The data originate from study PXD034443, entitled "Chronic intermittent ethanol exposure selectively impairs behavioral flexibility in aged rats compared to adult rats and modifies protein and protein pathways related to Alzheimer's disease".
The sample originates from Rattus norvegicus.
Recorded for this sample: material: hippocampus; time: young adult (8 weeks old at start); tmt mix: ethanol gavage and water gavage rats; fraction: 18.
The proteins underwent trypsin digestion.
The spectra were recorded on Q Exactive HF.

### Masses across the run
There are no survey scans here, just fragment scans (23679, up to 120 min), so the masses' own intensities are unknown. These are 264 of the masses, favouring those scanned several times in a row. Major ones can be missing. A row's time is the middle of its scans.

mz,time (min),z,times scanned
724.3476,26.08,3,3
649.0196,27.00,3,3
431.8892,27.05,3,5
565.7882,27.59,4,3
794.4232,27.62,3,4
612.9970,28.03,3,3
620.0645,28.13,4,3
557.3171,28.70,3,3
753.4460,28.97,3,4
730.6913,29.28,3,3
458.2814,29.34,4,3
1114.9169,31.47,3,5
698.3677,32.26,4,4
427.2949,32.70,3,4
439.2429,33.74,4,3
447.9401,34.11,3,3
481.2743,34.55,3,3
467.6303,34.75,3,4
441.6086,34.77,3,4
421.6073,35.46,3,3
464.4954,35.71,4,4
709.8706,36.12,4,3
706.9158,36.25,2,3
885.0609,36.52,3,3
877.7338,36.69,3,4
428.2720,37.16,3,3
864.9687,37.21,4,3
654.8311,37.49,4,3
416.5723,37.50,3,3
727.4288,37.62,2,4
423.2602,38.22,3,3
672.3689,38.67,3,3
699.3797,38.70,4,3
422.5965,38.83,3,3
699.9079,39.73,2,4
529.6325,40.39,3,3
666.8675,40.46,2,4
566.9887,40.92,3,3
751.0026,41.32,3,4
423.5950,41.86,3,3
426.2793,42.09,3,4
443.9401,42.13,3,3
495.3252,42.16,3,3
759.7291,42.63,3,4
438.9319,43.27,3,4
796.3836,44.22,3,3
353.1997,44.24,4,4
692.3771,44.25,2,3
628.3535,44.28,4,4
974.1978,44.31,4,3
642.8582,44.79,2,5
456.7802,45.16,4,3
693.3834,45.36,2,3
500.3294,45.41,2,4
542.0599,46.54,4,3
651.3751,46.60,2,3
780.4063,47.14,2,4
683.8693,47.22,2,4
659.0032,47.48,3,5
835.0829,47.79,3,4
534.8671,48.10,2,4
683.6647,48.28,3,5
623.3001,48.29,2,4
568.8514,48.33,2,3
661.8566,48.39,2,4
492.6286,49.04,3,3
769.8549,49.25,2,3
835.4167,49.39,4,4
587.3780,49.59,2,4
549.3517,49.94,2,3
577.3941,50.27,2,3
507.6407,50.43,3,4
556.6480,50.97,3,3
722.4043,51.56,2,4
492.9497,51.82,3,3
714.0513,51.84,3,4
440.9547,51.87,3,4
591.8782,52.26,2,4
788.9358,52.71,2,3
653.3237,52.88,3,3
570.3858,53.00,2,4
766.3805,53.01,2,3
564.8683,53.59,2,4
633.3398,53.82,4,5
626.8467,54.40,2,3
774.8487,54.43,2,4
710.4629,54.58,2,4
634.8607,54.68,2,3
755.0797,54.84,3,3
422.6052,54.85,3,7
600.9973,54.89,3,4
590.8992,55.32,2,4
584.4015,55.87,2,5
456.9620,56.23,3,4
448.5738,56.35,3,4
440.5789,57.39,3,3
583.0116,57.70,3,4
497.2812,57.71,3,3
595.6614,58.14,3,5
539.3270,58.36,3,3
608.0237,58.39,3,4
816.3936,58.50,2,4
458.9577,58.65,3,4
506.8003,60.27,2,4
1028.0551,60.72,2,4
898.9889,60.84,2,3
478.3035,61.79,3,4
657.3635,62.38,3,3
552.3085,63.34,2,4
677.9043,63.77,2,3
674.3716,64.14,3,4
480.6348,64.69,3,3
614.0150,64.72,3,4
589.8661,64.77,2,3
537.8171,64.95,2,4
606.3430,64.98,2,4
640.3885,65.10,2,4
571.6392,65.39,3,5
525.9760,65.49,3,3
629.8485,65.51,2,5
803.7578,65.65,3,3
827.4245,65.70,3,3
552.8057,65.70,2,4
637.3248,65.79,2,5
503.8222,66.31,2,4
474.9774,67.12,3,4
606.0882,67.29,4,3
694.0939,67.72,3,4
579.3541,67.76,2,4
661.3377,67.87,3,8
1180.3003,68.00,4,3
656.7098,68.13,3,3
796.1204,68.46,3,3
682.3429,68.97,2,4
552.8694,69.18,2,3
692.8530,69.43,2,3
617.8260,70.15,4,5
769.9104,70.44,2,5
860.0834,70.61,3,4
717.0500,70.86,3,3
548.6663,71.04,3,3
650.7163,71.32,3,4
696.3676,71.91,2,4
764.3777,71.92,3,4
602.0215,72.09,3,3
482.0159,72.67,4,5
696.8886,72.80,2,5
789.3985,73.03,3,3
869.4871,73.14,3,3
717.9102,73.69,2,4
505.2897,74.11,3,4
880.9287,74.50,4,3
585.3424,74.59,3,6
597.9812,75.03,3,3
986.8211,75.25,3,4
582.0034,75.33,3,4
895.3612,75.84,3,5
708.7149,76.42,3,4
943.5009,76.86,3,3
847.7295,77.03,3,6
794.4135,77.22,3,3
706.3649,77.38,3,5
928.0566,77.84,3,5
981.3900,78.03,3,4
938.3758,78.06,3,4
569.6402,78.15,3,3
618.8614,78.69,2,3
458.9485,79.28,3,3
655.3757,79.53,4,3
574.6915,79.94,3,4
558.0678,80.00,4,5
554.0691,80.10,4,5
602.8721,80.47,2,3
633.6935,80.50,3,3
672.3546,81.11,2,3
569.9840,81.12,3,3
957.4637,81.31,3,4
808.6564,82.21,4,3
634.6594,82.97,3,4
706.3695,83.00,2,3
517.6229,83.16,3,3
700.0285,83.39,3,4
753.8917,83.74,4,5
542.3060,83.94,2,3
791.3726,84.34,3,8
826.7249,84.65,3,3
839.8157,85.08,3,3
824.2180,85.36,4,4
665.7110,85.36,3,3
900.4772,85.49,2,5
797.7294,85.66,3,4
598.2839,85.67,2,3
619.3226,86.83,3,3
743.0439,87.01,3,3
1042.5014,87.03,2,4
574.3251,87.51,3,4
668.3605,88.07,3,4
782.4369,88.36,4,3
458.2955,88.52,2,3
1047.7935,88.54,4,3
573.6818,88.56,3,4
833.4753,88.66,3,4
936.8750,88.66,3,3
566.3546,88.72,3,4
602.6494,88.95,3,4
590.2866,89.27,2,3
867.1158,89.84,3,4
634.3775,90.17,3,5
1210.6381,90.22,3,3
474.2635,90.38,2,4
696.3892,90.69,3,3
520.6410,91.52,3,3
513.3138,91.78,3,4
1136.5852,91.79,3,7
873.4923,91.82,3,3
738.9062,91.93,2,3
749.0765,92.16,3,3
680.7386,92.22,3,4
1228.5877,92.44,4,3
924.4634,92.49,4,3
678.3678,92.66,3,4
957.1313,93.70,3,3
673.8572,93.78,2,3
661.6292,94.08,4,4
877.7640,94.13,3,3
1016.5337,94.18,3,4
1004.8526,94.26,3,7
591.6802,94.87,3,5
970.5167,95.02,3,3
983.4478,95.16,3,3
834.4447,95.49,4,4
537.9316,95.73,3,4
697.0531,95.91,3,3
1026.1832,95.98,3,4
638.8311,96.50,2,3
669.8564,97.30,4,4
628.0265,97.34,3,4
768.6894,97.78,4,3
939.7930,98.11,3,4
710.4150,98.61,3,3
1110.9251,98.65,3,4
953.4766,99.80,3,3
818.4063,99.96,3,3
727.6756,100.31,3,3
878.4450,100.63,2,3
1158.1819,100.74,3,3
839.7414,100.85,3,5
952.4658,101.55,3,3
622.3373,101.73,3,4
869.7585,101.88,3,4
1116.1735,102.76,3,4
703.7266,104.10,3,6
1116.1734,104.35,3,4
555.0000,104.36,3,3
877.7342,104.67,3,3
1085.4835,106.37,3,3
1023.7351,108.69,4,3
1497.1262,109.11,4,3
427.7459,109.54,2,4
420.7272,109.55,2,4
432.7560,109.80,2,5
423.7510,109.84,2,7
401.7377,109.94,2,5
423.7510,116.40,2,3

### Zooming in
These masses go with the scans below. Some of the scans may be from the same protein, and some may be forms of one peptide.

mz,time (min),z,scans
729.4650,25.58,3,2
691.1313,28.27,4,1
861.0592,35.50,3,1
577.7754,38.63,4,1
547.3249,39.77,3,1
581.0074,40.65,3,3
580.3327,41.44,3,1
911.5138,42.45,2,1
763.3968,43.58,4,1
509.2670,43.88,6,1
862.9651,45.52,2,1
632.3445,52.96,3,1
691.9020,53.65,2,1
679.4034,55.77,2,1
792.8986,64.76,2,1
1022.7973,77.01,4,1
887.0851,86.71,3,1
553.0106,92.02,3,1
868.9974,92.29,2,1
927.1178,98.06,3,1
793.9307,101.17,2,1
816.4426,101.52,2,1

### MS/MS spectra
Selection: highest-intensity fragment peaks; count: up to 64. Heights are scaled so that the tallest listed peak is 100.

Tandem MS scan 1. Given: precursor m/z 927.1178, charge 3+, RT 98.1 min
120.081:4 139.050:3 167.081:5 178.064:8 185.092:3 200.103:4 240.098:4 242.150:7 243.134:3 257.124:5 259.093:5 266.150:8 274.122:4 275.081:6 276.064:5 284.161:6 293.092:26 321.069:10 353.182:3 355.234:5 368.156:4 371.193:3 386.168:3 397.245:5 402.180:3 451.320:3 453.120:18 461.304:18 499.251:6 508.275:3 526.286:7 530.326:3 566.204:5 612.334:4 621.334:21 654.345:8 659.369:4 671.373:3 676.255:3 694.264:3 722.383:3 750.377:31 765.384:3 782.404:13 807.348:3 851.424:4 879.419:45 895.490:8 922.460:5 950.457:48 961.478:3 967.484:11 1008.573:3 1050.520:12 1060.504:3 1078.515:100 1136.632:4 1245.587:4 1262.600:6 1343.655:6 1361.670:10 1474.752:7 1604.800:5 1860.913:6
Peaks accounted for: 167.081 -> int. PS-H2O, 185.092 -> int. PS, 200.103 -> int. AQ, 242.150 -> int. QI, 243.134 -> int. LE, 257.124 -> int. QQ, 259.093 -> int. EE, 266.150 -> int. PSV-H2O, 274.122 -> int. LC[+57.0215], 275.081 -> y2-H2O, 276.064 -> y2-NH3, 284.161 -> int. PSV, 293.092 -> y2, 321.069 -> int. C[+57.0215]C[+57.0215], 353.182 -> int. LEQ-H2O, 355.234 -> int. QIL, 368.156 -> int. EQQ-H2O, 371.193 -> int. LEQ, 386.168 -> int. EQQ, 397.245 -> int. PSVL, 402.180 -> int. QLC[+57.0215], 453.120 -> y3, 461.304 -> b2, 499.251 -> int. LEQQ, 526.286 -> int. PSVLE, 566.204 -> y4, 621.334 -> b3, 654.345 -> int. PSVLEQ, 694.264 -> y5, 722.383 -> a4, 750.377 -> b4, 807.348 -> y6, 851.424 -> a5, 879.419 -> b5, 922.460 -> a6, 950.457 -> b6, 1050.520 -> a7, 1060.504 -> b7-H2O, 1078.515 -> b7, 1262.600 -> b9, 1343.655 -> b10-H2O, 1361.670 -> b10, 1474.752 -> b11
Sequence: [+304.2071]-GVC[+57.0215]EEAQPSVLEQQILQLC[+57.0215]C[+57.0215]N [99%]

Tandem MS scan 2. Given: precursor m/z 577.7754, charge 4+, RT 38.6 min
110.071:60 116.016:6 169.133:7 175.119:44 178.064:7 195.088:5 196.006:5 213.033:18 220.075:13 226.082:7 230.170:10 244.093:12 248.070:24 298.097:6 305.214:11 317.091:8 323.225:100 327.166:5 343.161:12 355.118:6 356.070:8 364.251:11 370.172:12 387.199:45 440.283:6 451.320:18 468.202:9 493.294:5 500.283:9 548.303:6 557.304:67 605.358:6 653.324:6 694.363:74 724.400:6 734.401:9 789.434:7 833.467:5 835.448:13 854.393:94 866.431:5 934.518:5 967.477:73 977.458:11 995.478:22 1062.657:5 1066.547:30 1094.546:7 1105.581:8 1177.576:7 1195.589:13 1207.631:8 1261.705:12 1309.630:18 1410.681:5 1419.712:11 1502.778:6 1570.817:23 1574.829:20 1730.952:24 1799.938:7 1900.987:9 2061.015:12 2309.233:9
Peaks accounted for: 110.071 -> imm(H), 175.119 -> y1, 195.088 -> int. HG, 226.082 -> int. NE-H2O, 244.093 -> int. NE, 298.097 -> int. C[+57.0215]H, 305.214 -> intact tag, 343.161 -> int. VNE, 355.118 -> int. C[+57.0215]HG, 364.251 -> a1, 370.172 -> y3-NH3, 387.199 -> y3, 468.202 -> int. IC[+57.0215]HG, 500.283 -> y4, 557.304 -> y5, 694.363 -> y6, 854.393 -> y7, 967.477 -> y8, 1066.547 -> y9, 1177.576 -> y10-H2O, 1195.589 -> y10, 1309.630 -> y11
Sequence: [+304.2071]-SC[+57.0215]C[+57.0215]TSVNEVIC[+57.0215]HGIPDR [95%] or [+304.2071]-SC[+57.0215]TC[+57.0215]SVNEVIC[+57.0215]HGIPDR [5%]
These differ by one swap of neighbours.

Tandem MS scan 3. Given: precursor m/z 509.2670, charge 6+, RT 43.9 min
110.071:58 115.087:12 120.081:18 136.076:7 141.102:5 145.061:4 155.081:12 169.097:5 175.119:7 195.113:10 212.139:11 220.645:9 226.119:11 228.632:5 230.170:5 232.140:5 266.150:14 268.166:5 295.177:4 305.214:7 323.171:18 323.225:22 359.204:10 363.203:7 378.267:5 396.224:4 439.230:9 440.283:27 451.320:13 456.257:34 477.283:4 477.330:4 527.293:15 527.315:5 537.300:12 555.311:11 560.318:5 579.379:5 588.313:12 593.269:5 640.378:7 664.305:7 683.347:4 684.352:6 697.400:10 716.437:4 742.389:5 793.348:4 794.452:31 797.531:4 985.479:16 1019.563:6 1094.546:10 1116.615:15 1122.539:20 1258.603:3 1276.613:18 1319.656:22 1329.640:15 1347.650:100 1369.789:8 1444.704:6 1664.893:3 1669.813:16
Peaks accounted for: 110.071 -> imm(H), 136.076 -> imm(Y), 141.102 -> int. AP-CO, 155.081 -> int. PG, 169.097 -> int. AP, 175.119 -> y1, 195.113 -> int. PP, 226.119 -> int. PQ, 228.632 -> y4++, 266.150 -> int. APP, 268.166 -> int. PGL, 305.214 -> intact tag, 323.171 -> int. PPQ, 359.204 -> y3, 363.203 -> int. PPAP, 396.224 -> int. QPGL, 439.230 -> y4-NH3, 440.283 -> a1, 456.257 -> y4, 527.293 -> y5, 527.315 -> a2, 537.300 -> b2-H2O, 555.311 -> b2, 588.313 -> int. PPQPPA, 640.378 -> y6, 684.352 -> b3, 697.400 -> y7, 794.452 -> y8, 985.479 -> b6, 1019.563 -> y10, 1094.546 -> a7, 1116.615 -> y11, 1122.539 -> b7, 1258.603 -> b9-H2O, 1276.613 -> b9, 1319.656 -> a10, 1329.640 -> b10-H2O, 1347.650 -> b10, 1444.704 -> b11, 1669.813 -> b13
Sequence: [+304.2071]-YSEATEHPGAPPQPPAPPQPGLAPPSR [99%]

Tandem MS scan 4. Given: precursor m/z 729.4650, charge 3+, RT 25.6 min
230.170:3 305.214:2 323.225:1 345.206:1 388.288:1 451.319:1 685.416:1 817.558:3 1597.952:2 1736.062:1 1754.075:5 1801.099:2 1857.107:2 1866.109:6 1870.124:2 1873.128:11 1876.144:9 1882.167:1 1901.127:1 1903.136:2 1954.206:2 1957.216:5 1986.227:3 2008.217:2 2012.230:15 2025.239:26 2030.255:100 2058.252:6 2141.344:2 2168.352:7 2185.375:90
Peaks accounted for: 305.214 -> intact tag, 451.319 -> y1, 685.416 -> b7++, 817.558 -> y4, 1736.062 -> b10, 1754.075 -> y10
Sequence: K[+304.2071]TSTSQK[+304.2071]PLRK[+304.2071] [40%] or [+304.2071]-KTSTSQK[+304.2071]PLRK[+304.2071] [30%]
Positional isomers that this scan does not fully resolve.

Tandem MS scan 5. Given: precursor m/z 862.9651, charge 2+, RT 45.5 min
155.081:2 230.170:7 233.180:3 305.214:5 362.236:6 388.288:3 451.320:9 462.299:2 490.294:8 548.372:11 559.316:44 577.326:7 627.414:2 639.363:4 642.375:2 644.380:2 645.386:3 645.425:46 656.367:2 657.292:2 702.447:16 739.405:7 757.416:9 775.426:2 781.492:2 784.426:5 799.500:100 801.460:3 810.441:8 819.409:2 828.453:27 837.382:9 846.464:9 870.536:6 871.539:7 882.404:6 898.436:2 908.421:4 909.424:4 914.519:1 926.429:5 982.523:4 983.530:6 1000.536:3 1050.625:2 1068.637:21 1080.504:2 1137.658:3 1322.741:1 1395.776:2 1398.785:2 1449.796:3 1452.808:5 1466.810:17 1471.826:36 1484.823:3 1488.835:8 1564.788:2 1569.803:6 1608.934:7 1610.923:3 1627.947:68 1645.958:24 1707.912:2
Peaks accounted for: 155.081 -> int. PG, 305.214 -> intact tag, 362.236 -> b1, 451.320 -> y1, 462.299 -> a2, 490.294 -> b2, 548.372 -> y2, 559.316 -> b3-H3PO4, 627.414 -> y3-H2O, 645.425 -> y3, 656.367 -> b4-H3PO4, 657.292 -> b3, 702.447 -> y4, 757.416 -> b5-H3PO4, 799.500 -> y5, 828.453 -> b6-H3PO4, 837.382 -> b5-H2O, 870.536 -> y6, 898.436 -> a6, 908.421 -> b6-H2O, 909.424 -> b6-H2O isotope, 926.429 -> b6, 982.523 -> b8-H3PO4, 1050.625 -> y8-H2O, 1068.637 -> y8, 1080.504 -> b8, 1137.658 -> y9-H3PO4
Sequence: [+304.2071]-GQS[+79.9663]PTAPGPPK[+304.2071] [99%]

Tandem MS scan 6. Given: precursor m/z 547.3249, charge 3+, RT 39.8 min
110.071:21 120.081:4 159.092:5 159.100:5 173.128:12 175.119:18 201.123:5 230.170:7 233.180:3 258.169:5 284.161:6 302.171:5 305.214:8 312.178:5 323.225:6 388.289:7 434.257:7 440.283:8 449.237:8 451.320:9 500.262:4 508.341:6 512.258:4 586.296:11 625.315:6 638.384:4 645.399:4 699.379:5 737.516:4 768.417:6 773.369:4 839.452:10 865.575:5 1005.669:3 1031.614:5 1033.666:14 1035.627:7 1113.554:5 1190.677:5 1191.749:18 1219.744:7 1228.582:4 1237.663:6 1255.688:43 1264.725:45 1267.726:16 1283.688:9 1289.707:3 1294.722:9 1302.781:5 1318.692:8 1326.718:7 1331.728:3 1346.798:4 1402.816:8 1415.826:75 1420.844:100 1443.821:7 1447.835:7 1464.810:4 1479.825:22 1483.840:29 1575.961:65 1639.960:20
Peaks accounted for: 159.092 -> imm(W), 175.119 -> y1, 305.214 -> intact tag, 737.516 -> b1, 768.417 -> y7-CH4SO, 839.452 -> y8-CH4SO, 865.575 -> b3, 1005.669 -> a5, 1033.666 -> b5, 1191.749 -> a6, 1219.744 -> b6, 1302.781 -> b7-CH4SO, 1447.835 -> b8-H2O, 1639.960 -> p
Sequence: [+304.2071]-K[+304.2071]AGPAWM[+15.9949]VR [90%]

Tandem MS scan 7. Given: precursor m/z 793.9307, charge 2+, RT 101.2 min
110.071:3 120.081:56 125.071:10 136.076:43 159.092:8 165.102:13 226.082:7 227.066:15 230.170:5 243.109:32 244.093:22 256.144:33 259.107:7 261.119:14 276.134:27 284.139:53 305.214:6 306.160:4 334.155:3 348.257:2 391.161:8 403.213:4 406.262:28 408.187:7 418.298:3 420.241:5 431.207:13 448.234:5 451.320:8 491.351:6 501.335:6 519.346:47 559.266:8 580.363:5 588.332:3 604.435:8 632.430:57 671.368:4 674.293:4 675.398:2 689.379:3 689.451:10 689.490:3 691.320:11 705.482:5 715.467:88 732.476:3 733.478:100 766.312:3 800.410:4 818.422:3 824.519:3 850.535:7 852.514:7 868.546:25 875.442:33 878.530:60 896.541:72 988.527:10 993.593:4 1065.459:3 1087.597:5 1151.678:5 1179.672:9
Peaks accounted for: 120.081 -> imm(F), 136.076 -> imm(Y), 159.092 -> imm(W), 243.109 -> y2-H2O, 244.093 -> y2-NH3, 256.144 -> int. PW-CO, 261.119 -> y2, 276.134 -> int. FQ, 284.139 -> int. PW, 305.214 -> intact tag, 306.160 -> int. WF-CO, 334.155 -> int. WF, 391.161 -> y3-NH3, 406.262 -> b1, 408.187 -> y3, 431.207 -> int. PWF, 491.351 -> a2, 501.335 -> b2-H2O, 519.346 -> b2, 559.266 -> int. PWFQ, 604.435 -> a3, 632.430 -> b3, 674.293 -> y5-NH3, 691.320 -> y5, 705.482 -> a4, 715.467 -> b4-H2O, 733.478 -> b4, 868.546 -> a5, 878.530 -> b5-H2O, 896.541 -> b5, 993.593 -> b6, 1151.678 -> a7, 1179.672 -> b7
Sequence: [+304.2071]-TIITYPWFQN [99%]

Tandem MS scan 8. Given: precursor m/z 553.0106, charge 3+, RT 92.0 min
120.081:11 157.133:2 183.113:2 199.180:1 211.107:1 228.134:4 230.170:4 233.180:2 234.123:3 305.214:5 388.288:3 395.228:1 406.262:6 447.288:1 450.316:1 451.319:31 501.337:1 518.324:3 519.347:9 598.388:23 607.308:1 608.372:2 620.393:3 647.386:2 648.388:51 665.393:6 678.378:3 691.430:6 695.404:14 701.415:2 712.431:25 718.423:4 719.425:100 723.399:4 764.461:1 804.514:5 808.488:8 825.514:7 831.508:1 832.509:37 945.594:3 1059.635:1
Peaks accounted for: 120.081 -> imm(F), 228.134 -> int. LN, 305.214 -> intact tag, 406.262 -> b1, 451.319 -> y1, 501.337 -> b2-H2O, 519.347 -> b2, 598.388 -> y2, 620.393 -> a3, 648.388 -> b3, 691.430 -> a4, 695.404 -> y3-NH3, 701.415 -> b4-H2O, 712.431 -> y3, 719.425 -> b4, 804.514 -> a5, 808.488 -> y4-NH3, 825.514 -> y4, 832.509 -> b5, 945.594 -> b6, 1059.635 -> b7
Sequence: [+304.2071]-TLEAILNFK[+304.2071] [99%]

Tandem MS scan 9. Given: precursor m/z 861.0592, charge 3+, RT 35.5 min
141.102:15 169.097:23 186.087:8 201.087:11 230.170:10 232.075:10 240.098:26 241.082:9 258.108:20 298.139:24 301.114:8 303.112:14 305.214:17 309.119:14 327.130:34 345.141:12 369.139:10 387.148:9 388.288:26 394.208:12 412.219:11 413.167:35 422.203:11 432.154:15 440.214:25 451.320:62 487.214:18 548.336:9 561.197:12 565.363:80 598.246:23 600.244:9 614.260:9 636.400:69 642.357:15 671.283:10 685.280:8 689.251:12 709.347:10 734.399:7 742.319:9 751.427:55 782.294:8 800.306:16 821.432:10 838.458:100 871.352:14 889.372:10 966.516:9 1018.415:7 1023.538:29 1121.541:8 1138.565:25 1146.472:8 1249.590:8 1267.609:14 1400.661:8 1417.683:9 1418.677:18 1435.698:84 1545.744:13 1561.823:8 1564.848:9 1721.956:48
Peaks accounted for: 141.102 -> int. PA-CO, 169.097 -> int. PA, 186.087 -> int. GQ, 201.087 -> int. AE, 232.075 -> int. C[+57.0215]A, 240.098 -> b2-H2O, 241.082 -> b2-NH3, 258.108 -> b2, 298.139 -> int. PAE, 301.114 -> int. DGQ, 303.112 -> int. C[+57.0215]AA, 305.214 -> intact tag, 327.130 -> b3-H2O, 345.141 -> b3, 369.139 -> int. EEQ-H2O, 387.148 -> int. EEQ, 413.167 -> int. PAED, 432.154 -> int. C[+57.0215]AAE, 440.214 -> b4-H2O, 451.320 -> y1, 548.336 -> y2-NH3, 565.363 -> y2, 598.246 -> int. PAEDGQ, 600.244 -> b5-H2O, 636.400 -> y3, 671.283 -> b6-H2O, 709.347 -> y11-H2O++, 734.399 -> y4-NH3, 742.319 -> b7-H2O, 751.427 -> y4, 821.432 -> y5-NH3, 838.458 -> y5, 889.372 -> b8, 966.516 -> y6, 1018.415 -> b9, 1023.538 -> y7, 1121.541 -> y8-NH3, 1138.565 -> y8, 1146.472 -> b10, 1249.590 -> y9-H2O, 1267.609 -> y9, 1417.683 -> y11-H2O, 1418.677 -> y11-NH3, 1435.698 -> y11, 1545.744 -> y12-H2O
Sequence: EQSIC[+57.0215]AAEEQPAEDGQSDANK[+304.2071] [99%]

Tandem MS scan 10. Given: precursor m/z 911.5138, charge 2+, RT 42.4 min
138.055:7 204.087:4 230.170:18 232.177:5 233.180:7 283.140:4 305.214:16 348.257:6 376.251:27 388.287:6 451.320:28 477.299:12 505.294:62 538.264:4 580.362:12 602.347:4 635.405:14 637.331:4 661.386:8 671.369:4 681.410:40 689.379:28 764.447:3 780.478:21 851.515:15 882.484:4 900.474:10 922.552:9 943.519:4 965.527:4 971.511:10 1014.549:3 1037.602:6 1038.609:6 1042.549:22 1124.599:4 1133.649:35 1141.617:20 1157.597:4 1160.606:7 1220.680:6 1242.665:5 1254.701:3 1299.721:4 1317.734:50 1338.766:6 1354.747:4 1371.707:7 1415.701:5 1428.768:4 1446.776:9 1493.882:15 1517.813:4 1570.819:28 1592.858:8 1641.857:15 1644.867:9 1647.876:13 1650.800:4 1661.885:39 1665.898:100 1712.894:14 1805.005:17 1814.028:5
Peaks accounted for: 283.140 -> int. PNA, 305.214 -> intact tag, 348.257 -> a1, 376.251 -> b1, 451.320 -> y1, 477.299 -> a2, 505.294 -> b2, 538.264 -> int. PSPNAA, 580.362 -> y2, 602.347 -> b3, 661.386 -> a4, 671.369 -> b4-H2O, 681.410 -> y3, 689.379 -> b4, 780.478 -> y4, 851.515 -> y5, 900.474 -> b6, 922.552 -> y6, 943.519 -> a7, 971.511 -> b7, 1014.549 -> a8, 1042.549 -> b8, 1124.599 -> b9-NH3, 1133.649 -> y8, 1141.617 -> b9, 1220.680 -> y9, 1242.665 -> b10, 1299.721 -> y10-H2O, 1317.734 -> y10, 1371.707 -> b11, 1428.768 -> y11-H2O, 1446.776 -> y11
Sequence: [+304.2071]-AEPSPNAAVTEK[+304.2071] [99%]

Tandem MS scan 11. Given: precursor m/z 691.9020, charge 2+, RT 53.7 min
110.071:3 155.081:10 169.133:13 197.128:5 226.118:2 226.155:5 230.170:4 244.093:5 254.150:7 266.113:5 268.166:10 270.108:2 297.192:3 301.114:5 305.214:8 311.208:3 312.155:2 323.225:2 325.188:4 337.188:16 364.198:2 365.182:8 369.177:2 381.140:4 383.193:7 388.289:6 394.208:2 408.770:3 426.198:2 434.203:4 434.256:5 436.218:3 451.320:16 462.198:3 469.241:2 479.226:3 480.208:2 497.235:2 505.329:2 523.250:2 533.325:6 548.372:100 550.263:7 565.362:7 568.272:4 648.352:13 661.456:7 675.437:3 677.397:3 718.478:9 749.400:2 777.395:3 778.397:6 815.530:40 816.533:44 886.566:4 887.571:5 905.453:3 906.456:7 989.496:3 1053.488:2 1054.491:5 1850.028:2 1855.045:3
Peaks accounted for: 155.081 -> int. GP, 169.133 -> int. PV-CO, 197.128 -> int. PV, 226.118 -> int. APG, 244.093 -> b2, 254.150 -> int. GPV, 268.166 -> int. PVA, 301.114 -> b3, 305.214 -> intact tag, 325.188 -> int. GPVA, 381.140 -> b4-NH3, 451.320 -> y1, 469.241 -> a5, 479.226 -> b5-H2O, 480.208 -> b5-NH3, 497.235 -> b5, 548.372 -> y2, 550.263 -> b6-H2O, 568.272 -> b6, 661.456 -> y3, 718.478 -> y4, 815.530 -> y5, 886.566 -> y6
Sequence: DQGPVAPGLPK[+304.2071] [99%]

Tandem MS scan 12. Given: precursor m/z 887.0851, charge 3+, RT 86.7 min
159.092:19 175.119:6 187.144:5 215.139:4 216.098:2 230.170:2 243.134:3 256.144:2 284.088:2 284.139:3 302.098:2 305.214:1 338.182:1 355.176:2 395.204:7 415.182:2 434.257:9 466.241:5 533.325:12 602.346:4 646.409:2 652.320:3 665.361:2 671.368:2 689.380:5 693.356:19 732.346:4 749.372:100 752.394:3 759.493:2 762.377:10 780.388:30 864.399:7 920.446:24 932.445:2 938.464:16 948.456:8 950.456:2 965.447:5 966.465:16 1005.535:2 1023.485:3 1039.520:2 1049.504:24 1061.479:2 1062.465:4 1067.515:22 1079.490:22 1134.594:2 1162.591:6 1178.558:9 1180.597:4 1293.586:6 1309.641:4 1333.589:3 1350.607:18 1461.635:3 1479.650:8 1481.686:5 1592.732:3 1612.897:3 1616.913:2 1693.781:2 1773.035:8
Peaks accounted for: 159.092 -> imm(W), 175.119 -> y1, 187.144 -> int. TL-CO, 215.139 -> int. TL, 216.098 -> int. NT, 243.134 -> int. LE, 256.144 -> int. PW-CO, 284.088 -> int. EGD-H2O, 284.139 -> int. PW, 302.098 -> int. EGD, 305.214 -> intact tag, 338.182 -> y2, 355.176 -> int. PWA, 395.204 -> y3, 415.182 -> int. LEGD, 434.257 -> b1, 466.241 -> y4, 533.325 -> b2, 652.320 -> y5, 665.361 -> a3, 693.356 -> b3, 732.346 -> y6-NH3, 749.372 -> y6, 752.394 -> a4, 762.377 -> b4-H2O, 780.388 -> b4, 864.399 -> y7, 948.456 -> b5-H2O, 965.447 -> y8, 966.465 -> b5, 1039.520 -> a6, 1049.504 -> b6-H2O, 1061.479 -> y9-H2O, 1062.465 -> y9-NH3, 1067.515 -> b6, 1079.490 -> y9, 1162.591 -> b7-H2O, 1178.558 -> y10, 1180.597 -> b7, 1293.586 -> y11, 1309.641 -> b8, 1333.589 -> y12-NH3, 1350.607 -> y12, 1461.635 -> y13-H2O, 1479.650 -> y13, 1481.686 -> b10, 1592.732 -> y14, 1693.781 -> y15
Sequence: [+304.2071]-EVC[+57.0215]SWTLEGDVNTDPWAGYR [99%]

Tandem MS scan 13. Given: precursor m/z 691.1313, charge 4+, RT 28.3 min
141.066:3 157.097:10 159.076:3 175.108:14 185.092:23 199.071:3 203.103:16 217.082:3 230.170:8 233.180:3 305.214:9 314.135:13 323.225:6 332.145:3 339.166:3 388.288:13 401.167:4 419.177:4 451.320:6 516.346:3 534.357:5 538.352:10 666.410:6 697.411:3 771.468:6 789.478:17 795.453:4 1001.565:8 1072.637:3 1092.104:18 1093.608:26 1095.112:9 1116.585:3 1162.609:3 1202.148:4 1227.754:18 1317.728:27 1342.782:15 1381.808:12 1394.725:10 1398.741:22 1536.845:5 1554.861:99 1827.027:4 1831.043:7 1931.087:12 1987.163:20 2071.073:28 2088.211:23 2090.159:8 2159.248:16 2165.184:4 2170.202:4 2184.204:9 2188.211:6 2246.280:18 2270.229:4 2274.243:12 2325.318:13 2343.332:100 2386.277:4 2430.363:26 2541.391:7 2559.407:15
Peaks accounted for: 141.066 -> int. SA-H2O, 159.076 -> int. SA, 175.108 -> a2, 185.092 -> b2-H2O, 199.071 -> int. ES-H2O, 203.103 -> b2, 217.082 -> int. ES, 305.214 -> intact tag, 314.135 -> b3-H2O, 332.145 -> b3, 401.167 -> b4-H2O, 419.177 -> b4, 451.320 -> y1, 516.346 -> int. TK[+304.2071]-H2O, 534.357 -> int. TK[+304.2071], 538.352 -> y2, 666.410 -> y3, 789.478 -> int. PSATK[+304.2071], 795.453 -> y4, 1227.754 -> y5, 1342.782 -> y6, 1536.845 -> y8-H2O, 1554.861 -> y8, 1987.163 -> y9, 2088.211 -> y10, 2159.248 -> y11, 2246.280 -> y12, 2325.318 -> y13-H2O, 2343.332 -> y13, 2430.363 -> y14, 2541.391 -> y15-H2O, 2559.407 -> y15
Sequence: TTESPSATK[+304.2071]PDDK[+304.2071]EQSK[+304.2071] [99%]

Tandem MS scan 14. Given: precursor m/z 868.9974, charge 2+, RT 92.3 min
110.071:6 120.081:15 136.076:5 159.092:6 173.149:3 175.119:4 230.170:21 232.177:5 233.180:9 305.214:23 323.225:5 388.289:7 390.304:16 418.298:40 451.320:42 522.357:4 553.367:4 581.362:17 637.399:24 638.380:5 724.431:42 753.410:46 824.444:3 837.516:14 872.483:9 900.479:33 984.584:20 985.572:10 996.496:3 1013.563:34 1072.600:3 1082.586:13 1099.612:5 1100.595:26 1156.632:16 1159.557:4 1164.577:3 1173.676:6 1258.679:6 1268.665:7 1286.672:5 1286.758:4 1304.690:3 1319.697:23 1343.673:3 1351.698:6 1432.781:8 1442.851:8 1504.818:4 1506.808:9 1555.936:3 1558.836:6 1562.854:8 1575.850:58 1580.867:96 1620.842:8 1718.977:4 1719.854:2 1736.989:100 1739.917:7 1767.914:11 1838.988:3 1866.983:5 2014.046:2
Peaks accounted for: 120.081 -> imm(F), 136.076 -> imm(Y), 159.092 -> imm(W), 305.214 -> intact tag, 390.304 -> a1, 418.298 -> b1, 451.320 -> y1, 553.367 -> a2, 581.362 -> b2, 637.399 -> y2, 638.380 -> b3, 724.431 -> y3, 753.410 -> b4, 837.516 -> y4, 872.483 -> a5, 900.479 -> b5, 984.584 -> y5, 985.572 -> a6, 1013.563 -> b6, 1072.600 -> a7, 1082.586 -> b7-H2O, 1099.612 -> y6, 1100.595 -> b7, 1156.632 -> y7, 1258.679 -> a8, 1268.665 -> b8-H2O, 1286.672 -> b8, 1319.697 -> y8, 1736.989 -> p
Sequence: [+304.2071]-LYGDFLSWK[+304.2071] [99%]

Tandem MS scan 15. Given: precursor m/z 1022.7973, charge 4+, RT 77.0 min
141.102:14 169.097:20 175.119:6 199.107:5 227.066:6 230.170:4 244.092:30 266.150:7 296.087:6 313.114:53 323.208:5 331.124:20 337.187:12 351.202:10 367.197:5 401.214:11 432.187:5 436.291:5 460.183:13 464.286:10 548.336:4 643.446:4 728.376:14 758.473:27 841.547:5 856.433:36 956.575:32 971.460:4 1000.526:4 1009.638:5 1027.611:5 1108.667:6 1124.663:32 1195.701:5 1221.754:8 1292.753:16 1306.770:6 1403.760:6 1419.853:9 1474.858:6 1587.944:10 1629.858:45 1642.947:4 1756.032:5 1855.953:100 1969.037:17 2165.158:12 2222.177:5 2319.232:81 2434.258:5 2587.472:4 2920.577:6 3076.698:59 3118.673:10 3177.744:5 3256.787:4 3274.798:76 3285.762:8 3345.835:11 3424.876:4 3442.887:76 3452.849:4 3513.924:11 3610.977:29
Peaks accounted for: 141.102 -> int. PA-CO, 169.097 -> int. PA, 175.119 -> y1, 199.107 -> int. PT, 227.066 -> b2-NH3, 244.092 -> b2, 266.150 -> int. PAP, 313.114 -> b3-H2O, 331.124 -> b3, 337.187 -> int. PAPA, 351.202 -> int. PGPV, 367.197 -> int. PAPT, 401.214 -> y3, 460.183 -> b4-H2O, 464.286 -> int. PGPVI, 548.336 -> int. K[+304.2071]D, 643.446 -> int. PLK[+304.2071], 728.376 -> y6, 758.473 -> int. PLK[+304.2071]D, 841.547 -> int. PTPLK[+304.2071], 856.433 -> y8, 956.575 -> int. PTPLK[+304.2071]D, 971.460 -> y9, 1000.526 -> int. PEPEK[+304.2071]D, 1403.760 -> y10, 1629.858 -> y12, 1855.953 -> y14, 1969.037 -> y15, 2165.158 -> y17, 2222.177 -> y18, 2319.232 -> y19, 2434.258 -> y20, 3076.698 -> y23, 3177.744 -> y24, 3256.787 -> y25-H2O, 3274.798 -> y25, 3345.835 -> y26, 3424.876 -> y27-H2O, 3442.887 -> y27, 3513.924 -> y28, 3610.977 -> y29
Sequence: DQSFPAPAPTPLK[+304.2071]DPGPVIPEPEK[+304.2071]DGAPMVPER [99%]

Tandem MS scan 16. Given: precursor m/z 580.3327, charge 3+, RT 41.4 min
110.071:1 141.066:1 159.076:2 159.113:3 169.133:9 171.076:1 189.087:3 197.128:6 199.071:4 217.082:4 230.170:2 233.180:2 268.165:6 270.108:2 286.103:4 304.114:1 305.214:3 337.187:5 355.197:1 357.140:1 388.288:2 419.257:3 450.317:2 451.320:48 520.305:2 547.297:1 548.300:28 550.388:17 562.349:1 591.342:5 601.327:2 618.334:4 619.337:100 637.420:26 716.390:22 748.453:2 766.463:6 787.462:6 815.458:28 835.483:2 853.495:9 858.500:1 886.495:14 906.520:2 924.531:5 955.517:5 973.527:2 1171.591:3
Peaks accounted for: 141.066 -> int. AS-H2O, 159.076 -> int. AS, 169.133 -> int. PV-CO, 189.087 -> int. SE-CO, 197.128 -> int. PV, 199.071 -> int. SE-H2O, 217.082 -> int. SE, 268.165 -> int. APV, 286.103 -> int. SES-H2O, 304.114 -> int. SES, 305.214 -> intact tag, 355.197 -> int. PVAS, 419.257 -> b1, 451.320 -> y1, 520.305 -> a2, 548.300 -> b2, 550.388 -> y2, 591.342 -> a3, 601.327 -> b3-H2O, 619.337 -> b3, 637.420 -> y3, 716.390 -> b4, 748.453 -> y4-H2O, 766.463 -> y4, 787.462 -> a5, 815.458 -> b5, 835.483 -> y5-H2O, 853.495 -> y5, 858.500 -> a6, 886.495 -> b6, 906.520 -> y6-H2O, 924.531 -> y6, 955.517 -> b7-H2O, 973.527 -> b7, 1171.591 -> b9-H2O
Sequence: [+304.2071]-NEAPVASESVK[+304.2071] [99%]

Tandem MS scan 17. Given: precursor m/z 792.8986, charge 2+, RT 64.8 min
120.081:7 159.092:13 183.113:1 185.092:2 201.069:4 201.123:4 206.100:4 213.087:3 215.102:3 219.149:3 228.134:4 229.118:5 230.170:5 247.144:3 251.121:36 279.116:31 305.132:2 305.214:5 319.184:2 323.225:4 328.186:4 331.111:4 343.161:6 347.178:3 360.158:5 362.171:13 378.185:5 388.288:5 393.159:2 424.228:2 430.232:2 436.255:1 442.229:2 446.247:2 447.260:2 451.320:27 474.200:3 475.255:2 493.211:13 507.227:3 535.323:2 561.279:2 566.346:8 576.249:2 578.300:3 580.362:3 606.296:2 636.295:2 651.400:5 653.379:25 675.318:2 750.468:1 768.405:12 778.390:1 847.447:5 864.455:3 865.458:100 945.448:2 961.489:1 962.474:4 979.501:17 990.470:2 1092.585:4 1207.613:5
Peaks accounted for: 120.081 -> imm(F), 185.092 -> int. PD-CO, 201.123 -> int. DL-CO, 213.087 -> int. PD, 215.102 -> int. VD, 219.149 -> int. FV-CO, 228.134 -> int. LN, 229.118 -> int. DL, 247.144 -> int. FV, 251.121 -> a2, 279.116 -> b2, 305.214 -> intact tag, 328.186 -> int. VDL, 343.161 -> int. DLN, 362.171 -> int. FVD, 378.185 -> b3, 424.228 -> y5-H2O++, 442.229 -> int. VDLN, 451.320 -> y1, 475.255 -> int. FVDL, 493.211 -> b4, 566.346 -> y2, 578.300 -> a5, 606.296 -> b5, 653.379 -> y3, 768.405 -> y4, 847.447 -> y5-H2O, 865.458 -> y5, 961.489 -> y6-H2O, 962.474 -> y6-NH3, 979.501 -> y6, 1092.585 -> y7, 1207.613 -> y8
Sequence: MFVDLNPDSDK[+304.2071] [99%]

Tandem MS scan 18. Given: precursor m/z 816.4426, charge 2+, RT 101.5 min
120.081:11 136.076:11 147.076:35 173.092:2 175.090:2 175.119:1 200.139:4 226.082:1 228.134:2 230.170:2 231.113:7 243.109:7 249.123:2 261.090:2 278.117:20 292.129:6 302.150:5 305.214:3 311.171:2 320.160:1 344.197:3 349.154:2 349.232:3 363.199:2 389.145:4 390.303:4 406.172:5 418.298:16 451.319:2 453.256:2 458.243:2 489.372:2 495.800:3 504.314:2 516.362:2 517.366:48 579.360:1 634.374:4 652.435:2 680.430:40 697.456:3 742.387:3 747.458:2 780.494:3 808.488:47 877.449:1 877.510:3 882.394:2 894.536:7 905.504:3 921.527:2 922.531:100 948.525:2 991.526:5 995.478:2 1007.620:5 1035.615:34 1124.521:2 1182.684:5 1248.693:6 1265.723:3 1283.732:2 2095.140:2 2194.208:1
Peaks accounted for: 120.081 -> imm(F), 136.076 -> imm(Y), 147.076 -> y1, 173.092 -> int. TA, 200.139 -> int. NI-CO, 228.134 -> int. NI, 231.113 -> int. FT-H2O, 243.109 -> int. QN, 249.123 -> int. FT, 261.090 -> y2-NH3, 278.117 -> y2, 292.129 -> int. YQ, 302.150 -> int. FTA-H2O, 305.214 -> intact tag, 320.160 -> int. FTA, 349.154 -> y3, 390.303 -> a1, 406.172 -> int. YQN, 418.298 -> b1, 489.372 -> a2, 517.366 -> b2, 652.435 -> a3, 680.430 -> b3, 780.494 -> a4, 808.488 -> b4, 894.536 -> a5, 905.504 -> b5-NH3, 922.531 -> b5, 1007.620 -> a6, 1035.615 -> b6, 1182.684 -> b7, 1265.723 -> b8-H2O, 1283.732 -> b8
Sequence: [+304.2071]-LVYQNIFTAMQ [99%]

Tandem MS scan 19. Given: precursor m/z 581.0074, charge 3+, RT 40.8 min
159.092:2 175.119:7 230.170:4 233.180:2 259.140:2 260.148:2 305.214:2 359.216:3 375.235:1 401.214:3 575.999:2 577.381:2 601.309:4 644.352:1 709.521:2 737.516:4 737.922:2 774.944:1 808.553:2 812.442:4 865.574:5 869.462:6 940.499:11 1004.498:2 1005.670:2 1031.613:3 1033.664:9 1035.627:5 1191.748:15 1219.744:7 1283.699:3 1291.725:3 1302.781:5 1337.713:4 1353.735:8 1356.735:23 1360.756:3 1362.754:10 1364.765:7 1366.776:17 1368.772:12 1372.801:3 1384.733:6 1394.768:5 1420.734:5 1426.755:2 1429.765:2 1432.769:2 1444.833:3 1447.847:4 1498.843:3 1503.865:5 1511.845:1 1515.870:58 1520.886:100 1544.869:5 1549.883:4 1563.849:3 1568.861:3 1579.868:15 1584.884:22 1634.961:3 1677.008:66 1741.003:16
Peaks accounted for: 159.092 -> imm(W), 175.119 -> y1, 259.140 -> y2-NH3, 305.214 -> intact tag, 375.235 -> y3, 644.352 -> y5-CH4SO, 709.521 -> a1, 737.516 -> b1, 774.944 -> b9-H2O++, 808.553 -> b2, 812.442 -> y7-CH4SO, 865.574 -> b3, 869.462 -> y8-CH4SO, 940.499 -> y9-CH4SO, 1004.498 -> y9, 1005.670 -> a5, 1033.664 -> b5, 1191.748 -> a6, 1219.744 -> b6, 1302.781 -> b7-CH4SO, 1366.776 -> b7, 1447.847 -> b8-H2O, 1741.003 -> p
Sequence: [+304.2071]-K[+304.2071]AGPAWM[+15.9949]VTR [90%]

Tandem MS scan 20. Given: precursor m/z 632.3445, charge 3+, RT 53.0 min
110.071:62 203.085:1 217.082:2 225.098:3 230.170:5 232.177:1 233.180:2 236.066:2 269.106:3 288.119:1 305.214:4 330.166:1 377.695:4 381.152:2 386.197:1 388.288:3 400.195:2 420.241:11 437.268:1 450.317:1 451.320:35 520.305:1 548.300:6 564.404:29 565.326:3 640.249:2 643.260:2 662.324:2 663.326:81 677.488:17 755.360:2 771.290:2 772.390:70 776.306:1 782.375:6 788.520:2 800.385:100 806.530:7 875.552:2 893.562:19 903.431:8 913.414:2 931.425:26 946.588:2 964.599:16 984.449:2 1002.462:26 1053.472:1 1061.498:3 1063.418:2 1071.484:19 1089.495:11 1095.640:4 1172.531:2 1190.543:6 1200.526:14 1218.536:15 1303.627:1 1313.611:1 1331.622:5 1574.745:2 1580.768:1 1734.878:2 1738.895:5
Peaks accounted for: 110.071 -> imm(H), 203.085 -> int. MA, 217.082 -> int. SE, 269.106 -> int. HM, 288.119 -> int. ASE, 305.214 -> intact tag, 330.166 -> int. SEL, 381.152 -> int. QDH, 420.241 -> b1, 451.320 -> y1, 520.305 -> a2, 548.300 -> b2, 564.404 -> y2, 663.326 -> b3, 677.488 -> y3, 772.390 -> a4, 782.375 -> b4-H2O, 788.520 -> y4-H2O, 800.385 -> b4, 806.530 -> y4, 875.552 -> y5-H2O, 893.562 -> y5, 903.431 -> a5, 913.414 -> b5-H2O, 931.425 -> b5, 946.588 -> y6-H2O, 964.599 -> y6, 984.449 -> b6-H2O, 1002.462 -> b6, 1061.498 -> a7, 1071.484 -> b7-H2O, 1089.495 -> b7, 1095.640 -> y7, 1190.543 -> a8, 1200.526 -> b8-H2O, 1218.536 -> b8, 1303.627 -> a9, 1313.611 -> b9-H2O, 1331.622 -> b9
Sequence: [+304.2071]-DQDHMASELLK[+304.2071] [99%]

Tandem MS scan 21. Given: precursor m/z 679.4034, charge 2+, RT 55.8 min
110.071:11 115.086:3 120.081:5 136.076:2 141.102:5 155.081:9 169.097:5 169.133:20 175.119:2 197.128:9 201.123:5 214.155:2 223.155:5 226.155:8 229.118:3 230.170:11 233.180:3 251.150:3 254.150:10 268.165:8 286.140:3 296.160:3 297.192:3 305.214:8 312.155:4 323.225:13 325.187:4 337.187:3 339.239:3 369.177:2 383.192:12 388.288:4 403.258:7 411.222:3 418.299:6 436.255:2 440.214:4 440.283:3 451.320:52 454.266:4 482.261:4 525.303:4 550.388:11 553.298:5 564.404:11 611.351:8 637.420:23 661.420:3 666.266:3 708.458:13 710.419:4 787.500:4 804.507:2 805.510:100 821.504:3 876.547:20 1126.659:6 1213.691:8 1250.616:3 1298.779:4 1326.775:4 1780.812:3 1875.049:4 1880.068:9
Peaks accounted for: 141.102 -> int. AP-CO, 155.081 -> int. GP, 169.097 -> int. AP, 169.133 -> int. PV-CO, 197.128 -> int. PV, 201.123 -> a2, 229.118 -> b2, 254.150 -> int. GPV, 268.165 -> int. LGP, 286.140 -> b3, 305.214 -> intact tag, 325.187 -> int. GPVA, 383.192 -> b4, 403.258 -> y5++, 436.255 -> int. PVAPA, 451.320 -> y1, 454.266 -> a5, 482.261 -> b5, 525.303 -> a6, 550.388 -> y2, 553.298 -> b6, 637.420 -> y3, 708.458 -> y4, 787.500 -> y5-H2O, 805.510 -> y5, 876.547 -> y6
Sequence: DLGPVAPASVK[+304.2071] [99%]

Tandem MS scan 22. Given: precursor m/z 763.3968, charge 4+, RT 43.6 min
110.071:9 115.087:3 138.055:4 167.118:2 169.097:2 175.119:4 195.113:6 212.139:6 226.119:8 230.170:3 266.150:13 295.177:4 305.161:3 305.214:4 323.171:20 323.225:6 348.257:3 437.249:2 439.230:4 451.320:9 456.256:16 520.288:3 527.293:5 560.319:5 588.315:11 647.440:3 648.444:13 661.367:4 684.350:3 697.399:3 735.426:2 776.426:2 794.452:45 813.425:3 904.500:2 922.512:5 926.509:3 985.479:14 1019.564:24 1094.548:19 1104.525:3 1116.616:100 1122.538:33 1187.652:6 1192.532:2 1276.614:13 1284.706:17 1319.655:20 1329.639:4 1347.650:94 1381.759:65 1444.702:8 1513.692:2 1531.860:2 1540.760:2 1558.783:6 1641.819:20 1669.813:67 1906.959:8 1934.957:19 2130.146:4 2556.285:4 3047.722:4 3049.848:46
Same neutral mass as scan 3, at another charge and at about the same time. Shared peaks include scan 3's b13, y1, y4, y5, y7, y8, y10 and y11.
Peaks accounted for: 110.071 -> imm(H), 167.118 -> int. PP-CO, 169.097 -> int. AP, 175.119 -> y1, 195.113 -> int. PP, 226.119 -> int. PQ, 266.150 -> int. APP, 305.214 -> intact tag, 323.171 -> int. PPQ, 439.230 -> y4-NH3, 456.256 -> y4, 527.293 -> y5, 588.315 -> int. PPQPPA, 684.350 -> b3, 697.399 -> y7, 794.452 -> y8, 904.500 -> y9-H2O, 922.512 -> y9, 985.479 -> b6, 1019.564 -> y10, 1094.548 -> a7, 1104.525 -> b7-H2O, 1116.616 -> y11, 1122.538 -> b7, 1187.652 -> y12, 1276.614 -> b9, 1284.706 -> y13, 1319.655 -> a10, 1329.639 -> b10-H2O, 1347.650 -> b10, 1381.759 -> y14, 1444.702 -> b11, 1641.819 -> a13, 1669.813 -> b13, 1906.959 -> a16, 1934.957 -> b16
Sequence: [+304.2071]-YSEATEHPGAPPQPPAPPQPGLAPPSR [99%]

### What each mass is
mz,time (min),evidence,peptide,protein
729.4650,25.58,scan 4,K[+304.2071]TSTSQK[+304.2071]PLRK[+304.2071] (only a guess),"Map6, if the peptide is right"
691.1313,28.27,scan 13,TTESPSATK[+304.2071]PDDK[+304.2071]EQSK[+304.2071],Map6
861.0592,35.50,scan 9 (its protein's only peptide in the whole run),EQSIC[+57.0215]AAEEQPAEDGQSDANK[+304.2071],Sec63 (rests on one peptide)
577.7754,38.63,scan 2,[+304.2071]-SC[+57.0215]C[+57.0215]TSVNEVIC[+57.0215]HGIPDR,Metap1
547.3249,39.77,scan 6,[+304.2071]-K[+304.2071]AGPAWM[+15.9949]VR,Map6
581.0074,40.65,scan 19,[+304.2071]-K[+304.2071]AGPAWM[+15.9949]VTR,Map6
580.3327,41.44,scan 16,[+304.2071]-NEAPVASESVK[+304.2071],Map6
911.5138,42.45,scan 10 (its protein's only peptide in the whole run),[+304.2071]-AEPSPNAAVTEK[+304.2071],Mboat2 (rests on one peptide)
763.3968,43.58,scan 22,[+304.2071]-YSEATEHPGAPPQPPAPPQPGLAPPSR,Map6
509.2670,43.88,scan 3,[+304.2071]-YSEATEHPGAPPQPPAPPQPGLAPPSR,Map6
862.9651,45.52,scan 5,[+304.2071]-GQS[+79.9663]PTAPGPPK[+304.2071],Map6
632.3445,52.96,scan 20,[+304.2071]-DQDHMASELLK[+304.2071],Map6
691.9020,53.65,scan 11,DQGPVAPGLPK[+304.2071],Map6
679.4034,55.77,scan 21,DLGPVAPASVK[+304.2071],Map6
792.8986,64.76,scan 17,MFVDLNPDSDK[+304.2071],Gnaq (or a close relative)
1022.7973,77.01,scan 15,DQSFPAPAPTPLK[+304.2071]DPGPVIPEPEK[+304.2071]DGAPMVPER,Map6
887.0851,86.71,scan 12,[+304.2071]-EVC[+57.0215]SWTLEGDVNTDPWAGYR,Metap1
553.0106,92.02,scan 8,[+304.2071]-TLEAILNFK[+304.2071],Trappc9
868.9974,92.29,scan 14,[+304.2071]-LYGDFLSWK[+304.2071],Trappc9
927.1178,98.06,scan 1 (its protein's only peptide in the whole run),[+304.2071]-GVC[+57.0215]EEAQPSVLEQQILQLC[+57.0215]C[+57.0215]N,Focad (rests on one peptide)
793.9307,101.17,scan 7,[+304.2071]-TIITYPWFQN,Gnaq
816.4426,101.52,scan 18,[+304.2071]-LVYQNIFTAMQ,Gnaq (or a close relative)

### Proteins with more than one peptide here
- Scans 2 and 12: 2 peptides of Methionine aminopeptidase (Metap1, D3ZE72). These scans cover residues 95-114 and 224-240 of its 418 residues.
- Scans 3, 5, 6, 11, 13, 15, 16, 19, 20, 21 and 22: 10 peptides of Microtubule-associated protein 6 (Map6, Q63560). These scans cover residues 33-59, 238-247, 422-430, 587-603, 635-645, 679-689, 701-722, 756-788 and 802-812 of its 952 residues. Scan 4 may belong here too.
- Scans 7, 17 and 18: 3 peptides of Guanine nucleotide-binding protein G(q) subunit alpha (Gnaq, P82471). These scans cover residues 78-88, 257-266 and 312-322 of its 359 residues. 2 of the peptides could also come from a close relative.
- Scans 8 and 14: 2 peptides of Trafficking protein particle complex subunit 9 (Trappc9, E9PU02). These scans cover residues 753-761 and 844-852 of its 1139 residues.